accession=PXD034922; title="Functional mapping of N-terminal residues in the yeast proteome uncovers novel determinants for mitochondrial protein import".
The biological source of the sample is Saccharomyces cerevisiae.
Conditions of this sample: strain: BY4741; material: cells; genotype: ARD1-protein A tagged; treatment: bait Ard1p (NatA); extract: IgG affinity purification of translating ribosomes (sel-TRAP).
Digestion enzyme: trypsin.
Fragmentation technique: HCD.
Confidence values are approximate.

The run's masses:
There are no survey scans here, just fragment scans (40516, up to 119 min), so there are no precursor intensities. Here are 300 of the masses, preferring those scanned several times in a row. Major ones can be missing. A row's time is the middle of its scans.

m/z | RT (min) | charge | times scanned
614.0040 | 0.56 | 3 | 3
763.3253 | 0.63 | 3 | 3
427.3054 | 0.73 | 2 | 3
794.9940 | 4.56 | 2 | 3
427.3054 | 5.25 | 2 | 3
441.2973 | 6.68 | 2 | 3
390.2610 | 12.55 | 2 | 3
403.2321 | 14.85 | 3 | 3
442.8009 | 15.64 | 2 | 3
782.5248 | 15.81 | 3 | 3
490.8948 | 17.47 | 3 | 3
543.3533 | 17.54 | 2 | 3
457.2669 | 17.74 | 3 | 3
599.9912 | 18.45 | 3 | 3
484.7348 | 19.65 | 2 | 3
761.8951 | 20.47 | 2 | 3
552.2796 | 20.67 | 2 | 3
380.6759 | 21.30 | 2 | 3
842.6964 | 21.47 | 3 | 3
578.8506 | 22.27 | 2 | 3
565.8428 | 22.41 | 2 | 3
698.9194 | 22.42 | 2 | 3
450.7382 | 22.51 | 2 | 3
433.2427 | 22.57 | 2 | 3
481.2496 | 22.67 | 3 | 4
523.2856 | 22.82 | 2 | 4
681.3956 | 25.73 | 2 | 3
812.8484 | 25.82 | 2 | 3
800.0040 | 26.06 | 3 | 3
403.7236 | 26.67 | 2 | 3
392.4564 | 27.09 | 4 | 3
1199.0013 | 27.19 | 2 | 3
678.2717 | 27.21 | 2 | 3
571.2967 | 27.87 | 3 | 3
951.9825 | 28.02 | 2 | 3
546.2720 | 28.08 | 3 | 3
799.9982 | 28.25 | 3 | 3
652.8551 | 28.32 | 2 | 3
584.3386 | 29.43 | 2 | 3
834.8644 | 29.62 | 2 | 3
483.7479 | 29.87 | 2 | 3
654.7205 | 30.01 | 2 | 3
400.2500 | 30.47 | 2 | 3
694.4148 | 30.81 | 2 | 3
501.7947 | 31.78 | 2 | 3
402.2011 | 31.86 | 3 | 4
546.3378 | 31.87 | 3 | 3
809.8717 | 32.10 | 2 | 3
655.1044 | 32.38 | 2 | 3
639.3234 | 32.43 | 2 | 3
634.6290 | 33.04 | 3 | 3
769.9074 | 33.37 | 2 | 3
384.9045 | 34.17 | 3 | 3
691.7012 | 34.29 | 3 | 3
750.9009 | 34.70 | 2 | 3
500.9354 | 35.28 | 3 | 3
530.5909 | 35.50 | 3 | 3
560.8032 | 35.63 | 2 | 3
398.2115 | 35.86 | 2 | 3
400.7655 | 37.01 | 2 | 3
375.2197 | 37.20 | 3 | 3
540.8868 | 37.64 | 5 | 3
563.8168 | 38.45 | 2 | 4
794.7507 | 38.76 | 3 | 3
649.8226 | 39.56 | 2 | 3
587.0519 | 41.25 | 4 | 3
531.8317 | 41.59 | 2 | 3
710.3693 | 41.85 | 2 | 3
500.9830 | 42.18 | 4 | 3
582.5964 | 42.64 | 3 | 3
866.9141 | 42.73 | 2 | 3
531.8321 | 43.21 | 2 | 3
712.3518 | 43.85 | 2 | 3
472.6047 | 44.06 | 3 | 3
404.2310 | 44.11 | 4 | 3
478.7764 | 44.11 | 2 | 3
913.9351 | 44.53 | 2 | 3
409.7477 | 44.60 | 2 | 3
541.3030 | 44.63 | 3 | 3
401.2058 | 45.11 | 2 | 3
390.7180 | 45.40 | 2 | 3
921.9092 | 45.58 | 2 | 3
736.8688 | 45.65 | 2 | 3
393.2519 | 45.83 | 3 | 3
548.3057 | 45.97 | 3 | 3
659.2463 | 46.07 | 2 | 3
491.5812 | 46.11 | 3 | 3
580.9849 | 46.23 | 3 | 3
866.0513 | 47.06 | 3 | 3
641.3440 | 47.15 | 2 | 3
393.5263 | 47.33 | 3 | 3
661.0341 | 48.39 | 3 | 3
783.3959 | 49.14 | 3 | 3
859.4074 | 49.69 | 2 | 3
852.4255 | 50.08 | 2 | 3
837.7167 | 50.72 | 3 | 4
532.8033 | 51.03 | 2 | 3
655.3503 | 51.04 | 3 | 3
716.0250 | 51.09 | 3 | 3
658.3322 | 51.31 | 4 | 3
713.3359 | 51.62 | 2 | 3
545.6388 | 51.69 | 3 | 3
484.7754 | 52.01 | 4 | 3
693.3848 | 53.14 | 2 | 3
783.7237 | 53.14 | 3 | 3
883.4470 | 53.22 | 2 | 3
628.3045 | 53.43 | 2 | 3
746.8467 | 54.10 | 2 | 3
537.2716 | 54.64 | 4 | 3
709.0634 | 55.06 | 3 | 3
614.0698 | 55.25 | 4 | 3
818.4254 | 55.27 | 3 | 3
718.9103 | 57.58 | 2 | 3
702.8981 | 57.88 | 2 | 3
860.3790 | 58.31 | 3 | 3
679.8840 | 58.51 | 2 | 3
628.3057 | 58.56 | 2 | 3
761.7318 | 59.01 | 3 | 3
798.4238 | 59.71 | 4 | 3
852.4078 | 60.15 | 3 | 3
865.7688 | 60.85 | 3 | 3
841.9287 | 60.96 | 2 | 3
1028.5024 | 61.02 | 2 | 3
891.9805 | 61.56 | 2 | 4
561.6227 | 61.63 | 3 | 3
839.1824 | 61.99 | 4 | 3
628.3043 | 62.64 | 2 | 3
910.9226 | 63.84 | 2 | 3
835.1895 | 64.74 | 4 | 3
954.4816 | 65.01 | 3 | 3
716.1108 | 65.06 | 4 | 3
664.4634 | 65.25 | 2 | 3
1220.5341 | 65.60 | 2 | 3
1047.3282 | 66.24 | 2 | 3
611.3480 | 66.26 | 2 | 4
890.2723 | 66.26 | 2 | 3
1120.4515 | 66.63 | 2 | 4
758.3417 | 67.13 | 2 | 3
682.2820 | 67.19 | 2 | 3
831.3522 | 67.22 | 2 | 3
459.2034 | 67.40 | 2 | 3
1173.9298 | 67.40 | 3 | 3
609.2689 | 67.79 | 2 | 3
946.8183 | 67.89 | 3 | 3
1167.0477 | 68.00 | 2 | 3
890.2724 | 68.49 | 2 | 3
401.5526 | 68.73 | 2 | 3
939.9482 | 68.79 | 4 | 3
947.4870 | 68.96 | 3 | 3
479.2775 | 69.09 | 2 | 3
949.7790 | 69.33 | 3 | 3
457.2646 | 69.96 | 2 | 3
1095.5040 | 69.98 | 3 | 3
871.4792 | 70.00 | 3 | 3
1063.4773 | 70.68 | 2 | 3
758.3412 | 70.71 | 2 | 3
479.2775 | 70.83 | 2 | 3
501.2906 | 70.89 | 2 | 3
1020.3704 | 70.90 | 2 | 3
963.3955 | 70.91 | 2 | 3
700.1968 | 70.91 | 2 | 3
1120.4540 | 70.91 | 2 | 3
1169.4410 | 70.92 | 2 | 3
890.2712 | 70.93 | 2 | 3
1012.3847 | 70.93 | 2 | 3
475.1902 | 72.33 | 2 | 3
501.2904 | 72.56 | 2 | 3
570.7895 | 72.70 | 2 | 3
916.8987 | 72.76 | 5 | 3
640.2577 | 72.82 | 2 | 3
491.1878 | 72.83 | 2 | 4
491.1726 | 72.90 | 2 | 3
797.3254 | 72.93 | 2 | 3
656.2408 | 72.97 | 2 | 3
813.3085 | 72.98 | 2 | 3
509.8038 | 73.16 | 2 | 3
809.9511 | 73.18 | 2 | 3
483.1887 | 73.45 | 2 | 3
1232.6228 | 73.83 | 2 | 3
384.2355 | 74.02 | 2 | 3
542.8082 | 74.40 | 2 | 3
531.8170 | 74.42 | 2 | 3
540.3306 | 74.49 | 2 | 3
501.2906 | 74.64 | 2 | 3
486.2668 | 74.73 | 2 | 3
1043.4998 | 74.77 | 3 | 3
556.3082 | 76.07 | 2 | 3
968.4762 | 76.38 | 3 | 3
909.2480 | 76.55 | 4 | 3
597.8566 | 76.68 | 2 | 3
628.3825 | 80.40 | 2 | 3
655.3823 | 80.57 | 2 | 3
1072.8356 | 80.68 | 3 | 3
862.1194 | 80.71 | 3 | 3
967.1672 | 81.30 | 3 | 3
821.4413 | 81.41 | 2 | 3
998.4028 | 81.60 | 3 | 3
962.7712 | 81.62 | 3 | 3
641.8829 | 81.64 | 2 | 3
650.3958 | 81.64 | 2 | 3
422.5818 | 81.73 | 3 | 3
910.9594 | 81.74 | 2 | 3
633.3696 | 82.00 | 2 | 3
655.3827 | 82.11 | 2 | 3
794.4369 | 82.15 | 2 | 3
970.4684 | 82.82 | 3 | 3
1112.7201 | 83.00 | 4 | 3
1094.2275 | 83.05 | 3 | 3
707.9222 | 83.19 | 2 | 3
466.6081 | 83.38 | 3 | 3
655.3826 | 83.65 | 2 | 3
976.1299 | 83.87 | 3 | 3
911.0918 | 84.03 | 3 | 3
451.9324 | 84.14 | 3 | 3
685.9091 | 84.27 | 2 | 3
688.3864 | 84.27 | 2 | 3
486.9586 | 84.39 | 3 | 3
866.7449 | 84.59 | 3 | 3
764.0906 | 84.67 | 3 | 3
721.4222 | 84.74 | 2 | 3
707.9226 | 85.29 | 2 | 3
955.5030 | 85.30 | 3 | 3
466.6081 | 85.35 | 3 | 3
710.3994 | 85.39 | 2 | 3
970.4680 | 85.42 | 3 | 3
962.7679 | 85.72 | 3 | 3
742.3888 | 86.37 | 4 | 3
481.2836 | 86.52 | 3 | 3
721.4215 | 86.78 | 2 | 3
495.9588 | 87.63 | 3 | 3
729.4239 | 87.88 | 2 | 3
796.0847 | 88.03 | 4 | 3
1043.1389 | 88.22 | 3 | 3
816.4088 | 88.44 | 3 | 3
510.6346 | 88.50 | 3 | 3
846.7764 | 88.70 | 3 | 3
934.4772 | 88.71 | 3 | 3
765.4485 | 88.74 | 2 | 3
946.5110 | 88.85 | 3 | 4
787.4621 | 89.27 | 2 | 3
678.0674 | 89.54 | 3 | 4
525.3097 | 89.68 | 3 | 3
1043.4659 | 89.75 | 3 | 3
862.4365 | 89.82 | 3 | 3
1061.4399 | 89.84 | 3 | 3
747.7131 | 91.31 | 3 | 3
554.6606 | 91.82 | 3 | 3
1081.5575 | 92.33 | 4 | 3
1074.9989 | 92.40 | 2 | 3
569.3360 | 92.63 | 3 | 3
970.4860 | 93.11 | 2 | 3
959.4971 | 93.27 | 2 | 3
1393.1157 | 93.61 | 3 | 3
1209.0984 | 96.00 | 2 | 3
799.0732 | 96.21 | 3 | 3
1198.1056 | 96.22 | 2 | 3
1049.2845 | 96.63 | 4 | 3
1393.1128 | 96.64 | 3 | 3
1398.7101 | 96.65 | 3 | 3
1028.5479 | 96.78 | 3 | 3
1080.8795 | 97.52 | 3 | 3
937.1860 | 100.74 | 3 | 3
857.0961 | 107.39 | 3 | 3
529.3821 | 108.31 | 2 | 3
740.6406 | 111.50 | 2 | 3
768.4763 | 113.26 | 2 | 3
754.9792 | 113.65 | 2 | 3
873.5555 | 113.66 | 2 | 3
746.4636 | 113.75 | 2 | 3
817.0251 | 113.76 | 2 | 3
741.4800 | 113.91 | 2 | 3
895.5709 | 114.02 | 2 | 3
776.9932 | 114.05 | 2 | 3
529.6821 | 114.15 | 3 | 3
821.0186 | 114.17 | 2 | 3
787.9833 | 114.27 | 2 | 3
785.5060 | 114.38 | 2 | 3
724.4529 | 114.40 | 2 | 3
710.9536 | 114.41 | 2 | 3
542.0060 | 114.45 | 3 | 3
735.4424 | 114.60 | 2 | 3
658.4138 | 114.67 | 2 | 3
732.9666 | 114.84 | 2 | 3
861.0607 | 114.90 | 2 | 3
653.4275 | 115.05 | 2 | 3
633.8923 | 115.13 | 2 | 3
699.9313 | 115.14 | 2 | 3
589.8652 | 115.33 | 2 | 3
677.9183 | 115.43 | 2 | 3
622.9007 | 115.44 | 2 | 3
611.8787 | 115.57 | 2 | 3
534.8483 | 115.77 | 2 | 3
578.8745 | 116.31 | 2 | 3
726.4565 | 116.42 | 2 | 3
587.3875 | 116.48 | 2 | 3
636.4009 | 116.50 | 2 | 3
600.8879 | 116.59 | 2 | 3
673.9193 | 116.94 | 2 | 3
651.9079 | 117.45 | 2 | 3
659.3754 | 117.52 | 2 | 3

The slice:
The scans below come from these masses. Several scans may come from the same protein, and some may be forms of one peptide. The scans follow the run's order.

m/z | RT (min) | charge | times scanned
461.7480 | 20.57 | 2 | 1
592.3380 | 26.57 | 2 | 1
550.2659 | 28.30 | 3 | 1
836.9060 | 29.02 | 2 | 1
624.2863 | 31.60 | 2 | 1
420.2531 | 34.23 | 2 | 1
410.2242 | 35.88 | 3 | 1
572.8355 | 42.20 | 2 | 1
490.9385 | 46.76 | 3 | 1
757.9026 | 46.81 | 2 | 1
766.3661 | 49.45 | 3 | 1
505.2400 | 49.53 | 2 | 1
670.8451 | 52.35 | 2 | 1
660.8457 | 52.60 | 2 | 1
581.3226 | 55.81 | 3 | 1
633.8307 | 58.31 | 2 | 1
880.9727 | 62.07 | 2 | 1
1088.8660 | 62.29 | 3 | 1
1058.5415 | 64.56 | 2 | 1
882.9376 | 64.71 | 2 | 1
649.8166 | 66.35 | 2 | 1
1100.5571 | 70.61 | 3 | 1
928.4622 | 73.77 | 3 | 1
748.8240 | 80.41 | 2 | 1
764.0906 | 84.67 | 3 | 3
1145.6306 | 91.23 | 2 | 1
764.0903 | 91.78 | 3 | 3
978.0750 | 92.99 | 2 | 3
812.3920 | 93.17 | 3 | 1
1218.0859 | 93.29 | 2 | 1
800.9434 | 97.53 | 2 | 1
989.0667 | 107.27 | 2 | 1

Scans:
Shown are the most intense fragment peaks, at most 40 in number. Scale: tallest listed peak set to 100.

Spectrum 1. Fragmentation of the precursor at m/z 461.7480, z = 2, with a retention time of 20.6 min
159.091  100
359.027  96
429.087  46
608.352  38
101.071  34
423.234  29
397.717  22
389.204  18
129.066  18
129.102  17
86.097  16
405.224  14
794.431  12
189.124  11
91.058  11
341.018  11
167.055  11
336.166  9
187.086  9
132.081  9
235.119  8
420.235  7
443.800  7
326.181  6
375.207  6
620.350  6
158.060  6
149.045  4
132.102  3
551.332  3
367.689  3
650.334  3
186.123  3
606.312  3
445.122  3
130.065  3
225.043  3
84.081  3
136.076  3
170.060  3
Best hit: GAWGKPHGL, almost certain
Peak labels:
159.09 → W immonium
608.35 → y6
101.07 → a2
423.23 → y4
397.72 → y7²⁺
389.20 → y7-NH3²⁺
129.07 → b2
86.10 → L/I immonium
405.22 → y4-H2O
794.43 → y7
189.12 → y2
235.12 → int. PH
420.24 → int. GKPH
326.18 → y3
132.10 → y1
551.33 → y5
367.69 → b7²⁺
186.12 → int. GK
84.08 → K-NH3 immonium

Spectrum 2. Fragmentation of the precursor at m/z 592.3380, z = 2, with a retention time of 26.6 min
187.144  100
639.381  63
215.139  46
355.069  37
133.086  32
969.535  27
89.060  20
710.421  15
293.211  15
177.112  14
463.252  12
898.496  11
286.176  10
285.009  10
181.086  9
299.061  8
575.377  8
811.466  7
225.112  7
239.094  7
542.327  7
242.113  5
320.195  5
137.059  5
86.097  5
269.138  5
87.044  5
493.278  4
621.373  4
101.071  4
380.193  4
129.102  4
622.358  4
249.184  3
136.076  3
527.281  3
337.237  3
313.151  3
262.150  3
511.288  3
Best hit: TIASTAPPANIK, almost certain
Peak labels:
187.14 → a2
639.38 → y6
215.14 → b2
969.54 → y10
710.42 → y7
898.50 → y9
286.18 → b3
811.47 → y8
542.33 → y5
320.20 → y6²⁺
86.10 → L/I immonium
493.28 → int. PPANI
380.19 → int. PPAN
129.10 → y1-H2O
622.36 → y6-NH3
527.28 → b6-H2O

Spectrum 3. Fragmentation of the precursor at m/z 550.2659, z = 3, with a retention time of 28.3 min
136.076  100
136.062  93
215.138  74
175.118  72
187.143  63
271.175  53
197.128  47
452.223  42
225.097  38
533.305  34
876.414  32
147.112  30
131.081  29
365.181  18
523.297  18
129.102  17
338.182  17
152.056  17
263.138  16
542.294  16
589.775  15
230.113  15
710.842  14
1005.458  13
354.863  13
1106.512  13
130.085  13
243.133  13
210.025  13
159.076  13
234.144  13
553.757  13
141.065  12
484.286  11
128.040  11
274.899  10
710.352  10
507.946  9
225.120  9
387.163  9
Best hit: ELASAATENYDHSIK, highly likely
Peak labels:
136.08 → Y immonium
215.14 → a2
876.41 → y7
147.11 → y1
129.10 → y1-H2O
338.18 → int. HSI
230.11 → int. ASA
1005.46 → y8
1106.51 → y9
130.09 → y1-NH3
243.13 → b2
553.76 → y9²⁺
484.29 → y4
225.12 → b2-H2O

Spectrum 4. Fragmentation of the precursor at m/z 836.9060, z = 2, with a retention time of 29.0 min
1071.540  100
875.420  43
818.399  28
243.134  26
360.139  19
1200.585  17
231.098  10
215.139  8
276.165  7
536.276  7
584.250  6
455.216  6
Best hit: IETEEPVGPSTGAETR, highly likely
Peak labels:
1071.54 → y11
875.42 → y9
818.40 → y8
243.13 → b2
360.14 → int. ETE
1200.59 → y12
231.10 → int. ET
215.14 → a2
276.17 → y2
536.28 → y11²⁺
584.25 → b5-H2O
455.22 → b4-H2O

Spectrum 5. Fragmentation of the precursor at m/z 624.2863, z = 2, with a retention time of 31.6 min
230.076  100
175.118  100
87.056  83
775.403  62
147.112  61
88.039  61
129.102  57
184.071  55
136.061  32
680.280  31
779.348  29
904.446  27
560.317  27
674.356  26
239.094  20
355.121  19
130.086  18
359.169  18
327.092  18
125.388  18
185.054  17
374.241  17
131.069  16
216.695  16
Best hit: NDNETNWNLK, almost certain
Peak labels:
230.08 → b2
87.06 → a1
775.40 → y6
147.11 → y1
88.04 → D immonium
129.10 → y1-H2O
904.45 → y7
560.32 → y4
674.36 → y5
130.09 → y1-NH3
327.09 → b3-NH3
374.24 → y3

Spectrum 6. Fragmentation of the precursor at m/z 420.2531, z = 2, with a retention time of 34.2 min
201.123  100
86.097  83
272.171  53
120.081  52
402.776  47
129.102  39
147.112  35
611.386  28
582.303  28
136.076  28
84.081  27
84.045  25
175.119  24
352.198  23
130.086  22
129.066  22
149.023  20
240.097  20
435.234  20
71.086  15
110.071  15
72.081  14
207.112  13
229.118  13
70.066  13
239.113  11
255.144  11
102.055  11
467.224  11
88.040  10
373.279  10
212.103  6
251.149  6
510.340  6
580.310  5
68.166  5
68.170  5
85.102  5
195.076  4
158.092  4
Best hit: DLTHILK, almost certain
Peak labels:
201.12 → a2
86.10 → L/I immonium
129.10 → y1-H2O
147.11 → y1
611.39 → y5
84.08 → K-NH3 immonium
352.20 → int. LTH
130.09 → y1-NH3
110.07 → H immonium
229.12 → b2
467.22 → b4
88.04 → a1
373.28 → y3
510.34 → y4
580.31 → b5

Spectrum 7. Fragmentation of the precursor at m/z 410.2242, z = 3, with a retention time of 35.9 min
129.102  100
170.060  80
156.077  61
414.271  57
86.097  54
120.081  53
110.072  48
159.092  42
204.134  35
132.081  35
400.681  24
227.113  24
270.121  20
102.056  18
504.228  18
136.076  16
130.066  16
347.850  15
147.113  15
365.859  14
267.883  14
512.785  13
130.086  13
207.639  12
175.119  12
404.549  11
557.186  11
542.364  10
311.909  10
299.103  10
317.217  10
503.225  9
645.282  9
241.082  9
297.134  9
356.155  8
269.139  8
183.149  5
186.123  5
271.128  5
Best hit: WEEELKPLGK, almost certain
Peak labels:
129.10 → y1-H2O
414.27 → y4
86.10 → L/I immonium
159.09 → W immonium
204.13 → y2
102.06 → E immonium
147.11 → y1
512.79 → y9-H2O²⁺
130.09 → y1-NH3
207.64 → y4²⁺
404.55 → parent-NH3³⁺
542.36 → y5
317.22 → y3
186.12 → y2-H2O

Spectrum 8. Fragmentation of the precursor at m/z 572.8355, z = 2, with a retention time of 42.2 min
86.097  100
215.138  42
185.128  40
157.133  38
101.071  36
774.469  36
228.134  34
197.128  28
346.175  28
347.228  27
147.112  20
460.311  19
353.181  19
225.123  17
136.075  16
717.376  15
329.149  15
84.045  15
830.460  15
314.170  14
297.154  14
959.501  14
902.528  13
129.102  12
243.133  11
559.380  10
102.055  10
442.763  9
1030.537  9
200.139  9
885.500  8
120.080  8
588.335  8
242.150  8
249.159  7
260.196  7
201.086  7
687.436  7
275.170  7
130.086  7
Best hit: ELQSQVLSLK, highly likely
Peak labels:
86.10 → L/I immonium
215.14 → a2
101.07 → Q immonium
774.47 → y7
228.13 → int. QV
347.23 → y3
147.11 → y1
460.31 → y4
353.18 → b3-H2O
225.12 → b2-H2O
84.05 → E-H2O immonium
902.53 → y8
129.10 → y1-H2O
243.13 → b2
559.38 → y5
102.06 → a1
442.76 → y8-H2O²⁺
200.14 → int. QV-CO
885.50 → y8-NH3
242.15 → int. LQ
260.20 → y2
687.44 → y6
130.09 → y1-NH3
Likely co-fragmented peptide: LAELEEALQK/2 at m/z 572.32, with b2 185.13, y2 275.17, b3 314.17, y5 588.34, y6 717.38, y7 830.46, y8 959.50, y9 1030.54

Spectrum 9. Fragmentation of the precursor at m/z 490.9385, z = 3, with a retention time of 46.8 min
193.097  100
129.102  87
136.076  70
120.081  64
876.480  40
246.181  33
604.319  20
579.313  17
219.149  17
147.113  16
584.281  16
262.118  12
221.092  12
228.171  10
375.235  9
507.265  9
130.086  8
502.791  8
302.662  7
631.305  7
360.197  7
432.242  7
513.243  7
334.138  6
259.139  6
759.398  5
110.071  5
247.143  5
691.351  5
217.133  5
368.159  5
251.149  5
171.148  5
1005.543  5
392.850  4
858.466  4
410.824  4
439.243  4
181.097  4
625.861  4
Best hit: GYFVKPTVFADVK, almost certain
Peak labels:
193.10 → a2
129.10 → y1-H2O
136.08 → Y immonium
120.08 → F immonium
876.48 → y8
246.18 → y2
579.31 → y5
219.15 → int. FV-CO
147.11 → y1
221.09 → b2
228.17 → y2-H2O
130.09 → y1-NH3
502.79 → y9²⁺
631.31 → int. PTVFAD
432.24 → y4
334.14 → int. FAD
247.14 → int. FV
368.16 → b3
858.47 → y8-H2O
625.86 → y11²⁺

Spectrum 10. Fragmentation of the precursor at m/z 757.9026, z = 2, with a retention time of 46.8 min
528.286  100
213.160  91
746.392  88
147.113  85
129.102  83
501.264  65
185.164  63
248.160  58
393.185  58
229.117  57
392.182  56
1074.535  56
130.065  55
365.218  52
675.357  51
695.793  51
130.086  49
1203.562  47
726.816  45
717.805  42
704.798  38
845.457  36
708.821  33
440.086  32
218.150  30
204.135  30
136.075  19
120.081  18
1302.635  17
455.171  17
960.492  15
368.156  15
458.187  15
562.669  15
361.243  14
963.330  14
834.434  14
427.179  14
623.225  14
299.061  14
Best hit: VLVENDVAFPANAR, almost certain
Peak labels:
528.29 → y5
213.16 → b2
746.39 → y7
185.16 → a2
1074.54 → y10
675.36 → y6
1203.56 → y11
845.46 → y8
120.08 → F immonium
1302.64 → y12
960.49 → y9
458.19 → int. VEND

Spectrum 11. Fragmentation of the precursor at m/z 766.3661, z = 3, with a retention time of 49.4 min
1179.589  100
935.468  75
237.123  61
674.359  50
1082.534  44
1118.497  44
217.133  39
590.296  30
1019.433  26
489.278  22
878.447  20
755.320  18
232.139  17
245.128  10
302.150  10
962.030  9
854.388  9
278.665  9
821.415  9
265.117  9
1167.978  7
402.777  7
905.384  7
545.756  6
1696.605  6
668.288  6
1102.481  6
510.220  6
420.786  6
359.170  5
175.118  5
Best hit: TYNNFHQNVPFGGFGQSGIGR, almost certain
Peak labels:
1179.59 → y12
935.47 → y10
237.12 → a2
674.36 → y7
1082.53 → y11
1118.50 → b9
217.13 → int. PF-CO
590.30 → y12²⁺
1019.43 → b8
489.28 → y5
878.45 → y9
232.14 → y2
245.13 → int. PF
302.15 → int. PFG
821.42 → y8
265.12 → b2
905.38 → b7
510.22 → b8²⁺
359.17 → int. PFGG
175.12 → y1

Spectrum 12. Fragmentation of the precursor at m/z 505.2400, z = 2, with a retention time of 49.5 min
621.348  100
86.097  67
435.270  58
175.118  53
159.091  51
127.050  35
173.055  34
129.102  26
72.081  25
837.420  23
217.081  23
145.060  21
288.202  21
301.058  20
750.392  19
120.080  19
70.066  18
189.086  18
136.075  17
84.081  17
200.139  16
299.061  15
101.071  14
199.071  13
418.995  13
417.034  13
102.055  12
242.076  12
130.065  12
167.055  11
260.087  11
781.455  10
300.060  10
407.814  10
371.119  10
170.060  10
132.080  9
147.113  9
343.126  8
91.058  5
Best hit: GDSEWFIR, almost certain
Peak labels:
621.35 → y4
86.10 → L/I immonium
435.27 → y3
175.12 → y1
159.09 → W immonium
173.06 → b2
837.42 → y6
217.08 → int. SE
145.06 → a2
288.20 → y2
750.39 → y5
120.08 → F immonium
189.09 → int. SE-CO
199.07 → int. SE-H2O
102.06 → E immonium
242.08 → b3-H2O
260.09 → b3
371.12 → b4-H2O

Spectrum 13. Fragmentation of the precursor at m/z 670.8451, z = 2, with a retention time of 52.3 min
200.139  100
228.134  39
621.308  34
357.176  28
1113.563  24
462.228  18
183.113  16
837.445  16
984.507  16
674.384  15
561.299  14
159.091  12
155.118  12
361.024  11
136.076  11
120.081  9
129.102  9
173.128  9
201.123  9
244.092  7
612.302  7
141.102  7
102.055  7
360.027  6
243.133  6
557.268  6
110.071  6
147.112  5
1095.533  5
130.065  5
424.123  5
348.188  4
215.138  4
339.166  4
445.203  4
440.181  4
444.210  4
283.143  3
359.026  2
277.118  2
Best hit: NIEFYLVNNSK, almost certain
Peak labels:
200.14 → a2
228.13 → b2
357.18 → b3
1113.56 → y9
462.23 → y4
837.45 → y7
984.51 → y8
674.38 → y6
561.30 → y5
136.08 → Y immonium
120.08 → F immonium
129.10 → y1-H2O
102.06 → E immonium
243.13 → int. IE
147.11 → y1
1095.53 → y9-H2O
348.19 → y3
215.14 → int. IE-CO
339.17 → b3-H2O
445.20 → y4-NH3
440.18 → int. EFY
277.12 → int. EF

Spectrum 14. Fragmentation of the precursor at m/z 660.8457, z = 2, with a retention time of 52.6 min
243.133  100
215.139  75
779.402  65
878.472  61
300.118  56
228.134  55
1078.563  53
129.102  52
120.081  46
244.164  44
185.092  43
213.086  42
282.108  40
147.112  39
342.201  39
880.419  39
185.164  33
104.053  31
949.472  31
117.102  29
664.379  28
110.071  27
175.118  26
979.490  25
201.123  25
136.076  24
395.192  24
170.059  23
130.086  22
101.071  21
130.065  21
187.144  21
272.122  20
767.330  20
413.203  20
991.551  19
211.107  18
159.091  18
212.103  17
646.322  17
Best hit: IEVVINYDMPK, almost certain
Peak labels:
243.13 → b2
215.14 → a2
1078.56 → y9
129.10 → y1-H2O
244.16 → y2
147.11 → y1
342.20 → b3
880.42 → y7
104.05 → M immonium
979.49 → y8
136.08 → Y immonium
130.09 → y1-NH3
767.33 → y6

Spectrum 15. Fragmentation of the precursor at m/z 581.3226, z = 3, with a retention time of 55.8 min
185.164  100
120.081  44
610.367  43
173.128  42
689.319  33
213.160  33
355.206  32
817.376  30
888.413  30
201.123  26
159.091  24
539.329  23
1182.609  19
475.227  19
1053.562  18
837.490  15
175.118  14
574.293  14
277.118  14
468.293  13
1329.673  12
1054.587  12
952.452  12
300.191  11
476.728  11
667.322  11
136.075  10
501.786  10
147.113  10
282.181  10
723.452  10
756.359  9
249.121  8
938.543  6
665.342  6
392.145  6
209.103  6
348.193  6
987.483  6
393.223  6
Best hit: unassigned

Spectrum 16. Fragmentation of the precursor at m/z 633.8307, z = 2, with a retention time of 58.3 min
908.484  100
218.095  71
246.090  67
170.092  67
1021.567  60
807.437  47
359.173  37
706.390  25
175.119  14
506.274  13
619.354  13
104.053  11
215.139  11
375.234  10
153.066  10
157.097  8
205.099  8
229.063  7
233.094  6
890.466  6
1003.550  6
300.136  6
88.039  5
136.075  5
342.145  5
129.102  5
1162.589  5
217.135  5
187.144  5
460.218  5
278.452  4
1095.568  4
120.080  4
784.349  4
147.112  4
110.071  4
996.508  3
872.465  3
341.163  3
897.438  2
Best hit: NMLTTSLMSIR, almost certain
Peak labels:
908.48 → y8
218.10 → a2
246.09 → b2
1021.57 → y9
807.44 → y7
359.17 → b3
706.39 → y6
175.12 → y1
506.27 → y4
619.35 → y5
104.05 → M immonium
215.14 → int. LT
375.23 → y3
229.06 → b2-NH3
890.47 → y8-H2O
1003.55 → y9-H2O
342.15 → b3-NH3
187.14 → int. LT-CO
460.22 → b4
341.16 → b3-H2O

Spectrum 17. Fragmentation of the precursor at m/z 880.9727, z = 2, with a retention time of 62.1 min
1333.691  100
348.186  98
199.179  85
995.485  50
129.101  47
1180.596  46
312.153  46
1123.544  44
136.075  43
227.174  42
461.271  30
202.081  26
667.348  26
Best hit: ILSNPLQFNAAMISNK, highly likely
Peak labels:
1333.69 → y12
348.19 → y3
199.18 → a2
995.49 → y9
129.10 → y1-H2O
1123.54 → y10
227.17 → b2
461.27 → y4
202.08 → int. SN
667.35 → y12²⁺

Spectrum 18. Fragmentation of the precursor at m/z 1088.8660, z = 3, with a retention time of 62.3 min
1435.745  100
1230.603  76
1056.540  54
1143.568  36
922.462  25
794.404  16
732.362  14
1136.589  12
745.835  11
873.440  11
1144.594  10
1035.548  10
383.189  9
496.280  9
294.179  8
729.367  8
Best hit: IPSANYNISNQQSGFVNSISSPNLSNLENR, about even
Peak labels:
1230.60 → y11
1056.54 → y9
1143.57 → y10
732.36 → y6
873.44 → b8

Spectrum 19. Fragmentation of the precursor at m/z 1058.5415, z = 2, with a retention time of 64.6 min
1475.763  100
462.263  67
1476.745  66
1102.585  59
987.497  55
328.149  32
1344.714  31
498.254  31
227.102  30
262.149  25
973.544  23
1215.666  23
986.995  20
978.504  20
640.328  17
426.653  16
Best hit: AAPETGIMELENNGLITVSR at M+1, highly likely
Peak labels:
1475.76 → y13
462.26 → y4
1102.59 → y10
987.50 → y18²⁺ isotope
328.15 → int. PET
1344.71 → y12
498.25 → int. PETGI
227.10 → int. PE
262.15 → y2
973.54 → y9
1215.67 → y11
987.00 → y18²⁺
978.50 → y18-NH3²⁺
640.33 → b7

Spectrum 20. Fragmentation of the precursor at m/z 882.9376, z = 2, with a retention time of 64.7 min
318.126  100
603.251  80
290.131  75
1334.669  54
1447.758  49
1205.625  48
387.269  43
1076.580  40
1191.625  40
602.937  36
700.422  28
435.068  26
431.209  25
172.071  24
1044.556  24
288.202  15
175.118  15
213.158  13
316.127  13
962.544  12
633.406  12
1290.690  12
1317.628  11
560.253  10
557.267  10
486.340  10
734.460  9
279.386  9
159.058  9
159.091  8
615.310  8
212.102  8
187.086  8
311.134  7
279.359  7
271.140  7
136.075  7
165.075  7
Best hit: MWLEENNNTFVVIR, almost certain
Peak labels:
318.13 → b2
290.13 → a2
1334.67 → y11
1447.76 → y12
1205.63 → y10
387.27 → y3
1076.58 → y9
431.21 → b3
288.20 → y2
175.12 → y1
213.16 → int. VI
962.54 → y8
633.41 → y5
1317.63 → y11-NH3
560.25 → b4
486.34 → y4
734.46 → y6
159.09 → W immonium

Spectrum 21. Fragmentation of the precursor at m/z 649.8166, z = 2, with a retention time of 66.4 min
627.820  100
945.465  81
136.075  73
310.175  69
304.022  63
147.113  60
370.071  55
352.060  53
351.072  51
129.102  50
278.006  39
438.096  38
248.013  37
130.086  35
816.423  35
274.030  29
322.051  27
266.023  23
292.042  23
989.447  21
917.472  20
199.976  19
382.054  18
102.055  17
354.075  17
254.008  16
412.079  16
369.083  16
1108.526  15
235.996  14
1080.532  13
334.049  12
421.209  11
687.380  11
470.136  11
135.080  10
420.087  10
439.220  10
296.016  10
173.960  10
Best hit: MTQSLGIEQ[+0.9840]YK, less likely
Peak labels:
136.08 → Y immonium
310.18 → y2
147.11 → y1
129.10 → y1-H2O
130.09 → y1-NH3
989.45 → b9
102.06 → E immonium
421.21 → y3-H2O
439.22 → y3

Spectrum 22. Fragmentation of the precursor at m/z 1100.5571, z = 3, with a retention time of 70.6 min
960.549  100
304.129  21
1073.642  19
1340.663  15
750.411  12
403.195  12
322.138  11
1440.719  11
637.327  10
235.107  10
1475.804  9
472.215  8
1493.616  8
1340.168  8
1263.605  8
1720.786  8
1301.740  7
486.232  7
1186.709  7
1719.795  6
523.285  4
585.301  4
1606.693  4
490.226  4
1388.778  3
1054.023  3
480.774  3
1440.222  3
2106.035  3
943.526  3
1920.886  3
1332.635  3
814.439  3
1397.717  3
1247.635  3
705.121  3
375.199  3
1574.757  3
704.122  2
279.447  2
Best hit: SFSVSIGQTTSVHENSYSSDIIPILNTFQK, almost certain
Peak labels:
960.55 → y8
304.13 → b3-H2O
1073.64 → y9
1340.66 → y24²⁺ isotope
750.41 → y6
403.20 → b4-H2O
322.14 → b3
1440.72 → y26²⁺ isotope
637.33 → y5
235.11 → b2
1475.80 → y13
1340.17 → y24²⁺
1301.74 → y11
1186.71 → y10
523.29 → y4
490.23 → b5-H2O
1388.78 → y12
480.77 → y8²⁺
1440.22 → y26²⁺
2106.04 → y18
943.53 → y8-NH3
1247.64 → y22²⁺
1574.76 → b15

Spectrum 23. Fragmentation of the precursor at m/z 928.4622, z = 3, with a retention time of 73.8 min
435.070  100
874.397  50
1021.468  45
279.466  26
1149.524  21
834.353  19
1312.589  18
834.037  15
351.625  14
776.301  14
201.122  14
Best hit: SITPPVTISNLSNFYQFNENINDR, about even
Peak labels:
874.40 → y7
1021.47 → y8
1149.52 → y9
1312.59 → y10
201.12 → b2

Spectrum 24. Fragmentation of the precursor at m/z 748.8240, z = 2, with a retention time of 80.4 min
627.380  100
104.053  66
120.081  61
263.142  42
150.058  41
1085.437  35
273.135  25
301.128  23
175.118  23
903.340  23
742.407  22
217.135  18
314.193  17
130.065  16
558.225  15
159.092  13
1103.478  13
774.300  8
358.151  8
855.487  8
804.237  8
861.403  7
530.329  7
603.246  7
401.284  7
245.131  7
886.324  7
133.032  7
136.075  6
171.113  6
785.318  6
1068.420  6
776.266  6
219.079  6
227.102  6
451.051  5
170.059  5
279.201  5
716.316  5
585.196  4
Best hit: NWGAETDELSMIM, almost certain
Peak labels:
104.05 → M immonium
263.14 → y2
150.06 → y1
1085.44 → b10-H2O
273.14 → a2
301.13 → b2
903.34 → b8
558.23 → b5
159.09 → W immonium
1103.48 → b10
774.30 → b7
358.15 → b3
245.13 → y2-H2O
886.32 → b8-NH3
219.08 → int. SM

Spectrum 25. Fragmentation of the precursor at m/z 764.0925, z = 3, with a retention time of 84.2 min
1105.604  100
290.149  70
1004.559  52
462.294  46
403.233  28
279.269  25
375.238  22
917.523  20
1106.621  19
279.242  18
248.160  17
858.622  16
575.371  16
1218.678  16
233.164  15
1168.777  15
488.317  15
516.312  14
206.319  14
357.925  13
Best hit: AAFILADAGLEITSDNLLTITK, highly likely
Peak labels:
1105.60 → y10
290.15 → b3
1004.56 → y9
462.29 → y4
403.23 → b4
375.24 → a4
917.52 → y8
248.16 → y2
575.37 → y5
1218.68 → y11
516.31 → b5

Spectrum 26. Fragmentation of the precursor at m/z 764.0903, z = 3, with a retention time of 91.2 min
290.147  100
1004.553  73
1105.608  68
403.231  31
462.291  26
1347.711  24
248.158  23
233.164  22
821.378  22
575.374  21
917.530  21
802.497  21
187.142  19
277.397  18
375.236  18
The same precursor as scan 25, but 7 min later. Shared peaks include scan 25's b3, b4, y2, y4, y5, y8, y9 and y10.
Best hit: AAFILADAGLEITSDNLLTITK, highly likely
Peak labels:
290.15 → b3
1004.55 → y9
1105.61 → y10
403.23 → b4
462.29 → y4
1347.71 → y12
248.16 → y2
575.37 → y5
917.53 → y8
802.50 → y7
375.24 → a4

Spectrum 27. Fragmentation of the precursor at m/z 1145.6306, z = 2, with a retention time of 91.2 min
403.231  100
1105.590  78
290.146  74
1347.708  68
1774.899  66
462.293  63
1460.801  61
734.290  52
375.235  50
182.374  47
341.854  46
Same neutral mass as scan 26, at another charge and at about the same time. Recurring here: scan 26's b3, b4, y4, y10 and y12.
Best hit: AAFILADAGLEITSDNLLTITK, about even
Peak labels:
403.23 → b4
1105.59 → y10
290.15 → b3
1347.71 → y12
1774.90 → y17
462.29 → y4
1460.80 → y13
375.24 → a4

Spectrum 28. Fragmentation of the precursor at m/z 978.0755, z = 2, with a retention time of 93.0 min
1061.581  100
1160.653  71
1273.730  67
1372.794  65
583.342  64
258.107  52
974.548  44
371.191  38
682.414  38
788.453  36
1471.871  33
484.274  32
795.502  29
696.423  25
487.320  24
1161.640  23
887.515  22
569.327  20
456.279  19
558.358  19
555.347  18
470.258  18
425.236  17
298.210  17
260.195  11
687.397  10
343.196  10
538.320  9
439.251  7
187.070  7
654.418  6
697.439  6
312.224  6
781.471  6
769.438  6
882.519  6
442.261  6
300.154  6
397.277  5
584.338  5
Best hit: GEALLVVLVSSVTEANIIK, almost certain
Peak labels:
1061.58 → y10
1160.65 → y11
1273.73 → y12
1372.79 → y13
583.34 → b6
258.11 → b3
974.55 → y9
371.19 → b4
682.41 → b7
788.45 → y7
1471.87 → y14
484.27 → b5
795.50 → b8
487.32 → y4
887.52 → y8
456.28 → a5
558.36 → y5
555.35 → a6
298.21 → int. ALL
260.20 → y2
687.40 → y6
343.20 → a4
187.07 → b2
654.42 → a7
312.22 → int. LVV
397.28 → int. ALLV

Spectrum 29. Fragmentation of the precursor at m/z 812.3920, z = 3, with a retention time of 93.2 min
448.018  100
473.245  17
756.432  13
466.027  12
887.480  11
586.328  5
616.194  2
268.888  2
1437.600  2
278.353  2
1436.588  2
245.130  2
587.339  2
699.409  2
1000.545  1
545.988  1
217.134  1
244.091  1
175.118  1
Best hit: MLEEGFQDELNEIMGLLPSNR, highly likely
Peak labels:
473.25 → y4
756.43 → y7
887.48 → y8
586.33 → y5
245.13 → b2
699.41 → y6
1000.55 → y9
217.13 → a2
175.12 → y1

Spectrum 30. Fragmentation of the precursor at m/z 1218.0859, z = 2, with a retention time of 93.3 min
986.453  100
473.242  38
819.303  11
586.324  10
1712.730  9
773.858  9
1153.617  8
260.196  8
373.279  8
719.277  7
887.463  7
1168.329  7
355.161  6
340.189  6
The same neutral mass as scan 29, in a different charge state and at about the same time. Recurring here: that scan's y4, y5 and y8.
Best hit: MLEEGFQDELNEIMGLLPSNR, about even
Peak labels:
473.24 → y4
586.32 → y5
887.46 → y8

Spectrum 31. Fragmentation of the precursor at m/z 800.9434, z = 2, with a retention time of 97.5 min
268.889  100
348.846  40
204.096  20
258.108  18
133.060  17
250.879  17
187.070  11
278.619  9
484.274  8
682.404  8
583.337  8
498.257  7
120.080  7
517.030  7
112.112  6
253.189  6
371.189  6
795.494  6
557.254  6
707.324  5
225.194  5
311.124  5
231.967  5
Against scan 28, the neutral mass is about 354.26 Da lighter. Shared peaks include scan 28's b2, b3, b4, b5, b6, b7 and b8. Moved by the same mass: scan 28's y4 to 133.06 (y1 here), y5 to 204.10 (y2 here), y10 to 707.32 (y7 here).
Best hit: GEALLVVLVSSVTEAN, almost certain
Peak labels:
204.10 → y2
258.11 → b3
133.06 → y1
187.07 → b2
484.27 → b5
682.40 → b7
583.34 → b6
371.19 → b4
795.49 → b8
707.32 → y7

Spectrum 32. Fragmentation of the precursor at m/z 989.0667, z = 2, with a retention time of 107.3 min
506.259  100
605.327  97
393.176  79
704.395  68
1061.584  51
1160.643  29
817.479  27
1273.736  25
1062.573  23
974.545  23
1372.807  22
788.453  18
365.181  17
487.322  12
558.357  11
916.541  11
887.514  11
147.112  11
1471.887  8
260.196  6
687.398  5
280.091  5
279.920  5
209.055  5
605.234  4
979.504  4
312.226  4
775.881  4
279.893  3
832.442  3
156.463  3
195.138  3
Against scan 28, this peptide measures about 21.98 Da heavier. Recurring here: scan 28's y7, y8, y9, y10, y11, y12, y13 and y14. Shifted by that mass: that scan's b2 to 209.06, b3 to 280.09, b4 to 393.18, b5 to 506.26, b6 to 605.33.
Best hit: GEALLVVLVSSVTEANIIK, carrying a sodium ion in place of a proton (+21.982 Da) at an undetermined site, highly likely
Peak labels:
506.26 → b5
605.33 → b6
393.18 → b4
704.40 → b7
1061.58 → y10
1160.64 → y11
817.48 → b8
1273.74 → y12
974.55 → y9
1372.81 → y13
788.45 → y7
365.18 → a4
487.32 → y4
558.36 → y5
916.54 → b9
887.51 → y8
147.11 → y1
1471.89 → y14
260.20 → y2
687.40 → y6
280.09 → b3
209.06 → b2
312.23 → int. LVV

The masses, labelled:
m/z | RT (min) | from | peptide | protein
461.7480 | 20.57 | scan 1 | GAWGKPHGL | RPL10
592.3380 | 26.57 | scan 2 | TIASTAPPANIK | PBP4
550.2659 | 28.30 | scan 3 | ELASAATENYDHSIK | HEH2
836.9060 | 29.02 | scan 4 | IETEEPVGPSTGAETR | HEH2
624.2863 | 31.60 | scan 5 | NDNETNWNLK | NAN1
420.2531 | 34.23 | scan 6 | DLTHILK | NAN1
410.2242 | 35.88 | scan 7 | WEEELKPLGK | YME2
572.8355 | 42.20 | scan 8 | ELQSQVLSLK | PAM1
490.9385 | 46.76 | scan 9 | GYFVKPTVFADVK | ALD5
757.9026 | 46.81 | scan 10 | VLVENDVAFPANAR | HEH2
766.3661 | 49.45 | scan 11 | TYNNFHQNVPFGGFGQSGIGR | ALD5
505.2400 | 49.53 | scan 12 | GDSEWFIR | PAM1
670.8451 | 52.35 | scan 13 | NIEFYLVNNSK | PAM1
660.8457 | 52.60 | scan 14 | IEVVINYDMPK | DRS1
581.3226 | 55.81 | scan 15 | unknown | -
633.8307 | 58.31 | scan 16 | NMLTTSLMSIR | YME2
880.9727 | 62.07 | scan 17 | ILSNPLQFNAAMISNK | UBP10
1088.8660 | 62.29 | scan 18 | IPSANYNISNQQSGFVNSISSPNLSNLENR (uncertain) | PAM1, if the peptide is right
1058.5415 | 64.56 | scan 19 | AAPETGIMELENNGLITVSR at M+1 | YME2
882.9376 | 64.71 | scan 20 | MWLEENNNTFVVIR | YME2
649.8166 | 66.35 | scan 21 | MTQSLGIEQ[+0.9840]YK (only a guess) | NAN1, if the peptide is right
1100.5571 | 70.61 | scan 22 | SFSVSIGQTTSVHENSYSSDIIPILNTFQK | PAM1
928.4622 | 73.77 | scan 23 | SITPPVTISNLSNFYQFNENINDR (uncertain) | UBP10, if the peptide is right
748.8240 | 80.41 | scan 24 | NWGAETDELSMIM | RPS12
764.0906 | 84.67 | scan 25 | AAFILADAGLEITSDNLLTITK | RPP1B
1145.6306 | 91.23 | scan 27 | AAFILADAGLEITSDNLLTITK (uncertain) | RPP1B, if the peptide is right
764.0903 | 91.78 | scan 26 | AAFILADAGLEITSDNLLTITK | RPP1B
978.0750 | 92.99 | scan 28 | GEALLVVLVSSVTEANIIK | RPS12
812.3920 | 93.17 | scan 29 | MLEEGFQDELNEIMGLLPSNR | DRS1
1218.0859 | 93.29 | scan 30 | MLEEGFQDELNEIMGLLPSNR (uncertain) | DRS1, if the peptide is right
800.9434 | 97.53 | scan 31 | GEALLVVLVSSVTEAN | RPS12
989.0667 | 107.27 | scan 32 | GEALLVVLVSSVTEANIIK, carrying a sodium ion in place of a proton (+21.982 Da) at an undetermined site | RPS12

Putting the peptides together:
- Scans 3, 4 and 10: 3 peptides of Inner nuclear membrane protein HEH2 (HEH2, Q03281). These scans cover residues 19-32, 202-216 and 225-240 of its 663 residues.
- Scans 5 and 6: 2 peptides of NET1-associated nuclear protein 1 (NAN1, Q02931). These scans cover residues 524-530 and 535-544 of its 896 residues. Scan 21 may belong here too.
- Scans 7, 16, 19 and 20: 4 peptides of Mitochondrial escape protein 2 (YME2, P32843). These scans cover residues 373-386, 473-483, 734-753 and 804-813 of its 850 residues.
- Scans 8, 12, 13 and 22: 4 peptides of Protein PAM1 (PAM1, P37304). These scans cover residues 28-38, 160-189, 345-352 and 392-401 of its 830 residues. Scan 18 may belong here too.
- Scans 9 and 11: 2 peptides of Aldehyde dehydrogenase 5, mitochondrial (ALD5, P40047). These scans cover residues 398-410 and 475-495 of its 520 residues.
- Scans 14 and 29: 2 peptides of ATP-dependent RNA helicase DRS1 (DRS1, P32892). These scans cover residues 390-410 and 548-558 of its 752 residues. Scan 30 may belong here too.
- Scans 24, 28, 31 and 32: 3 peptides of Small ribosomal subunit protein eS12 (RPS12, P48589). These scans cover residues 55-73 and 125-137 of its 143 residues.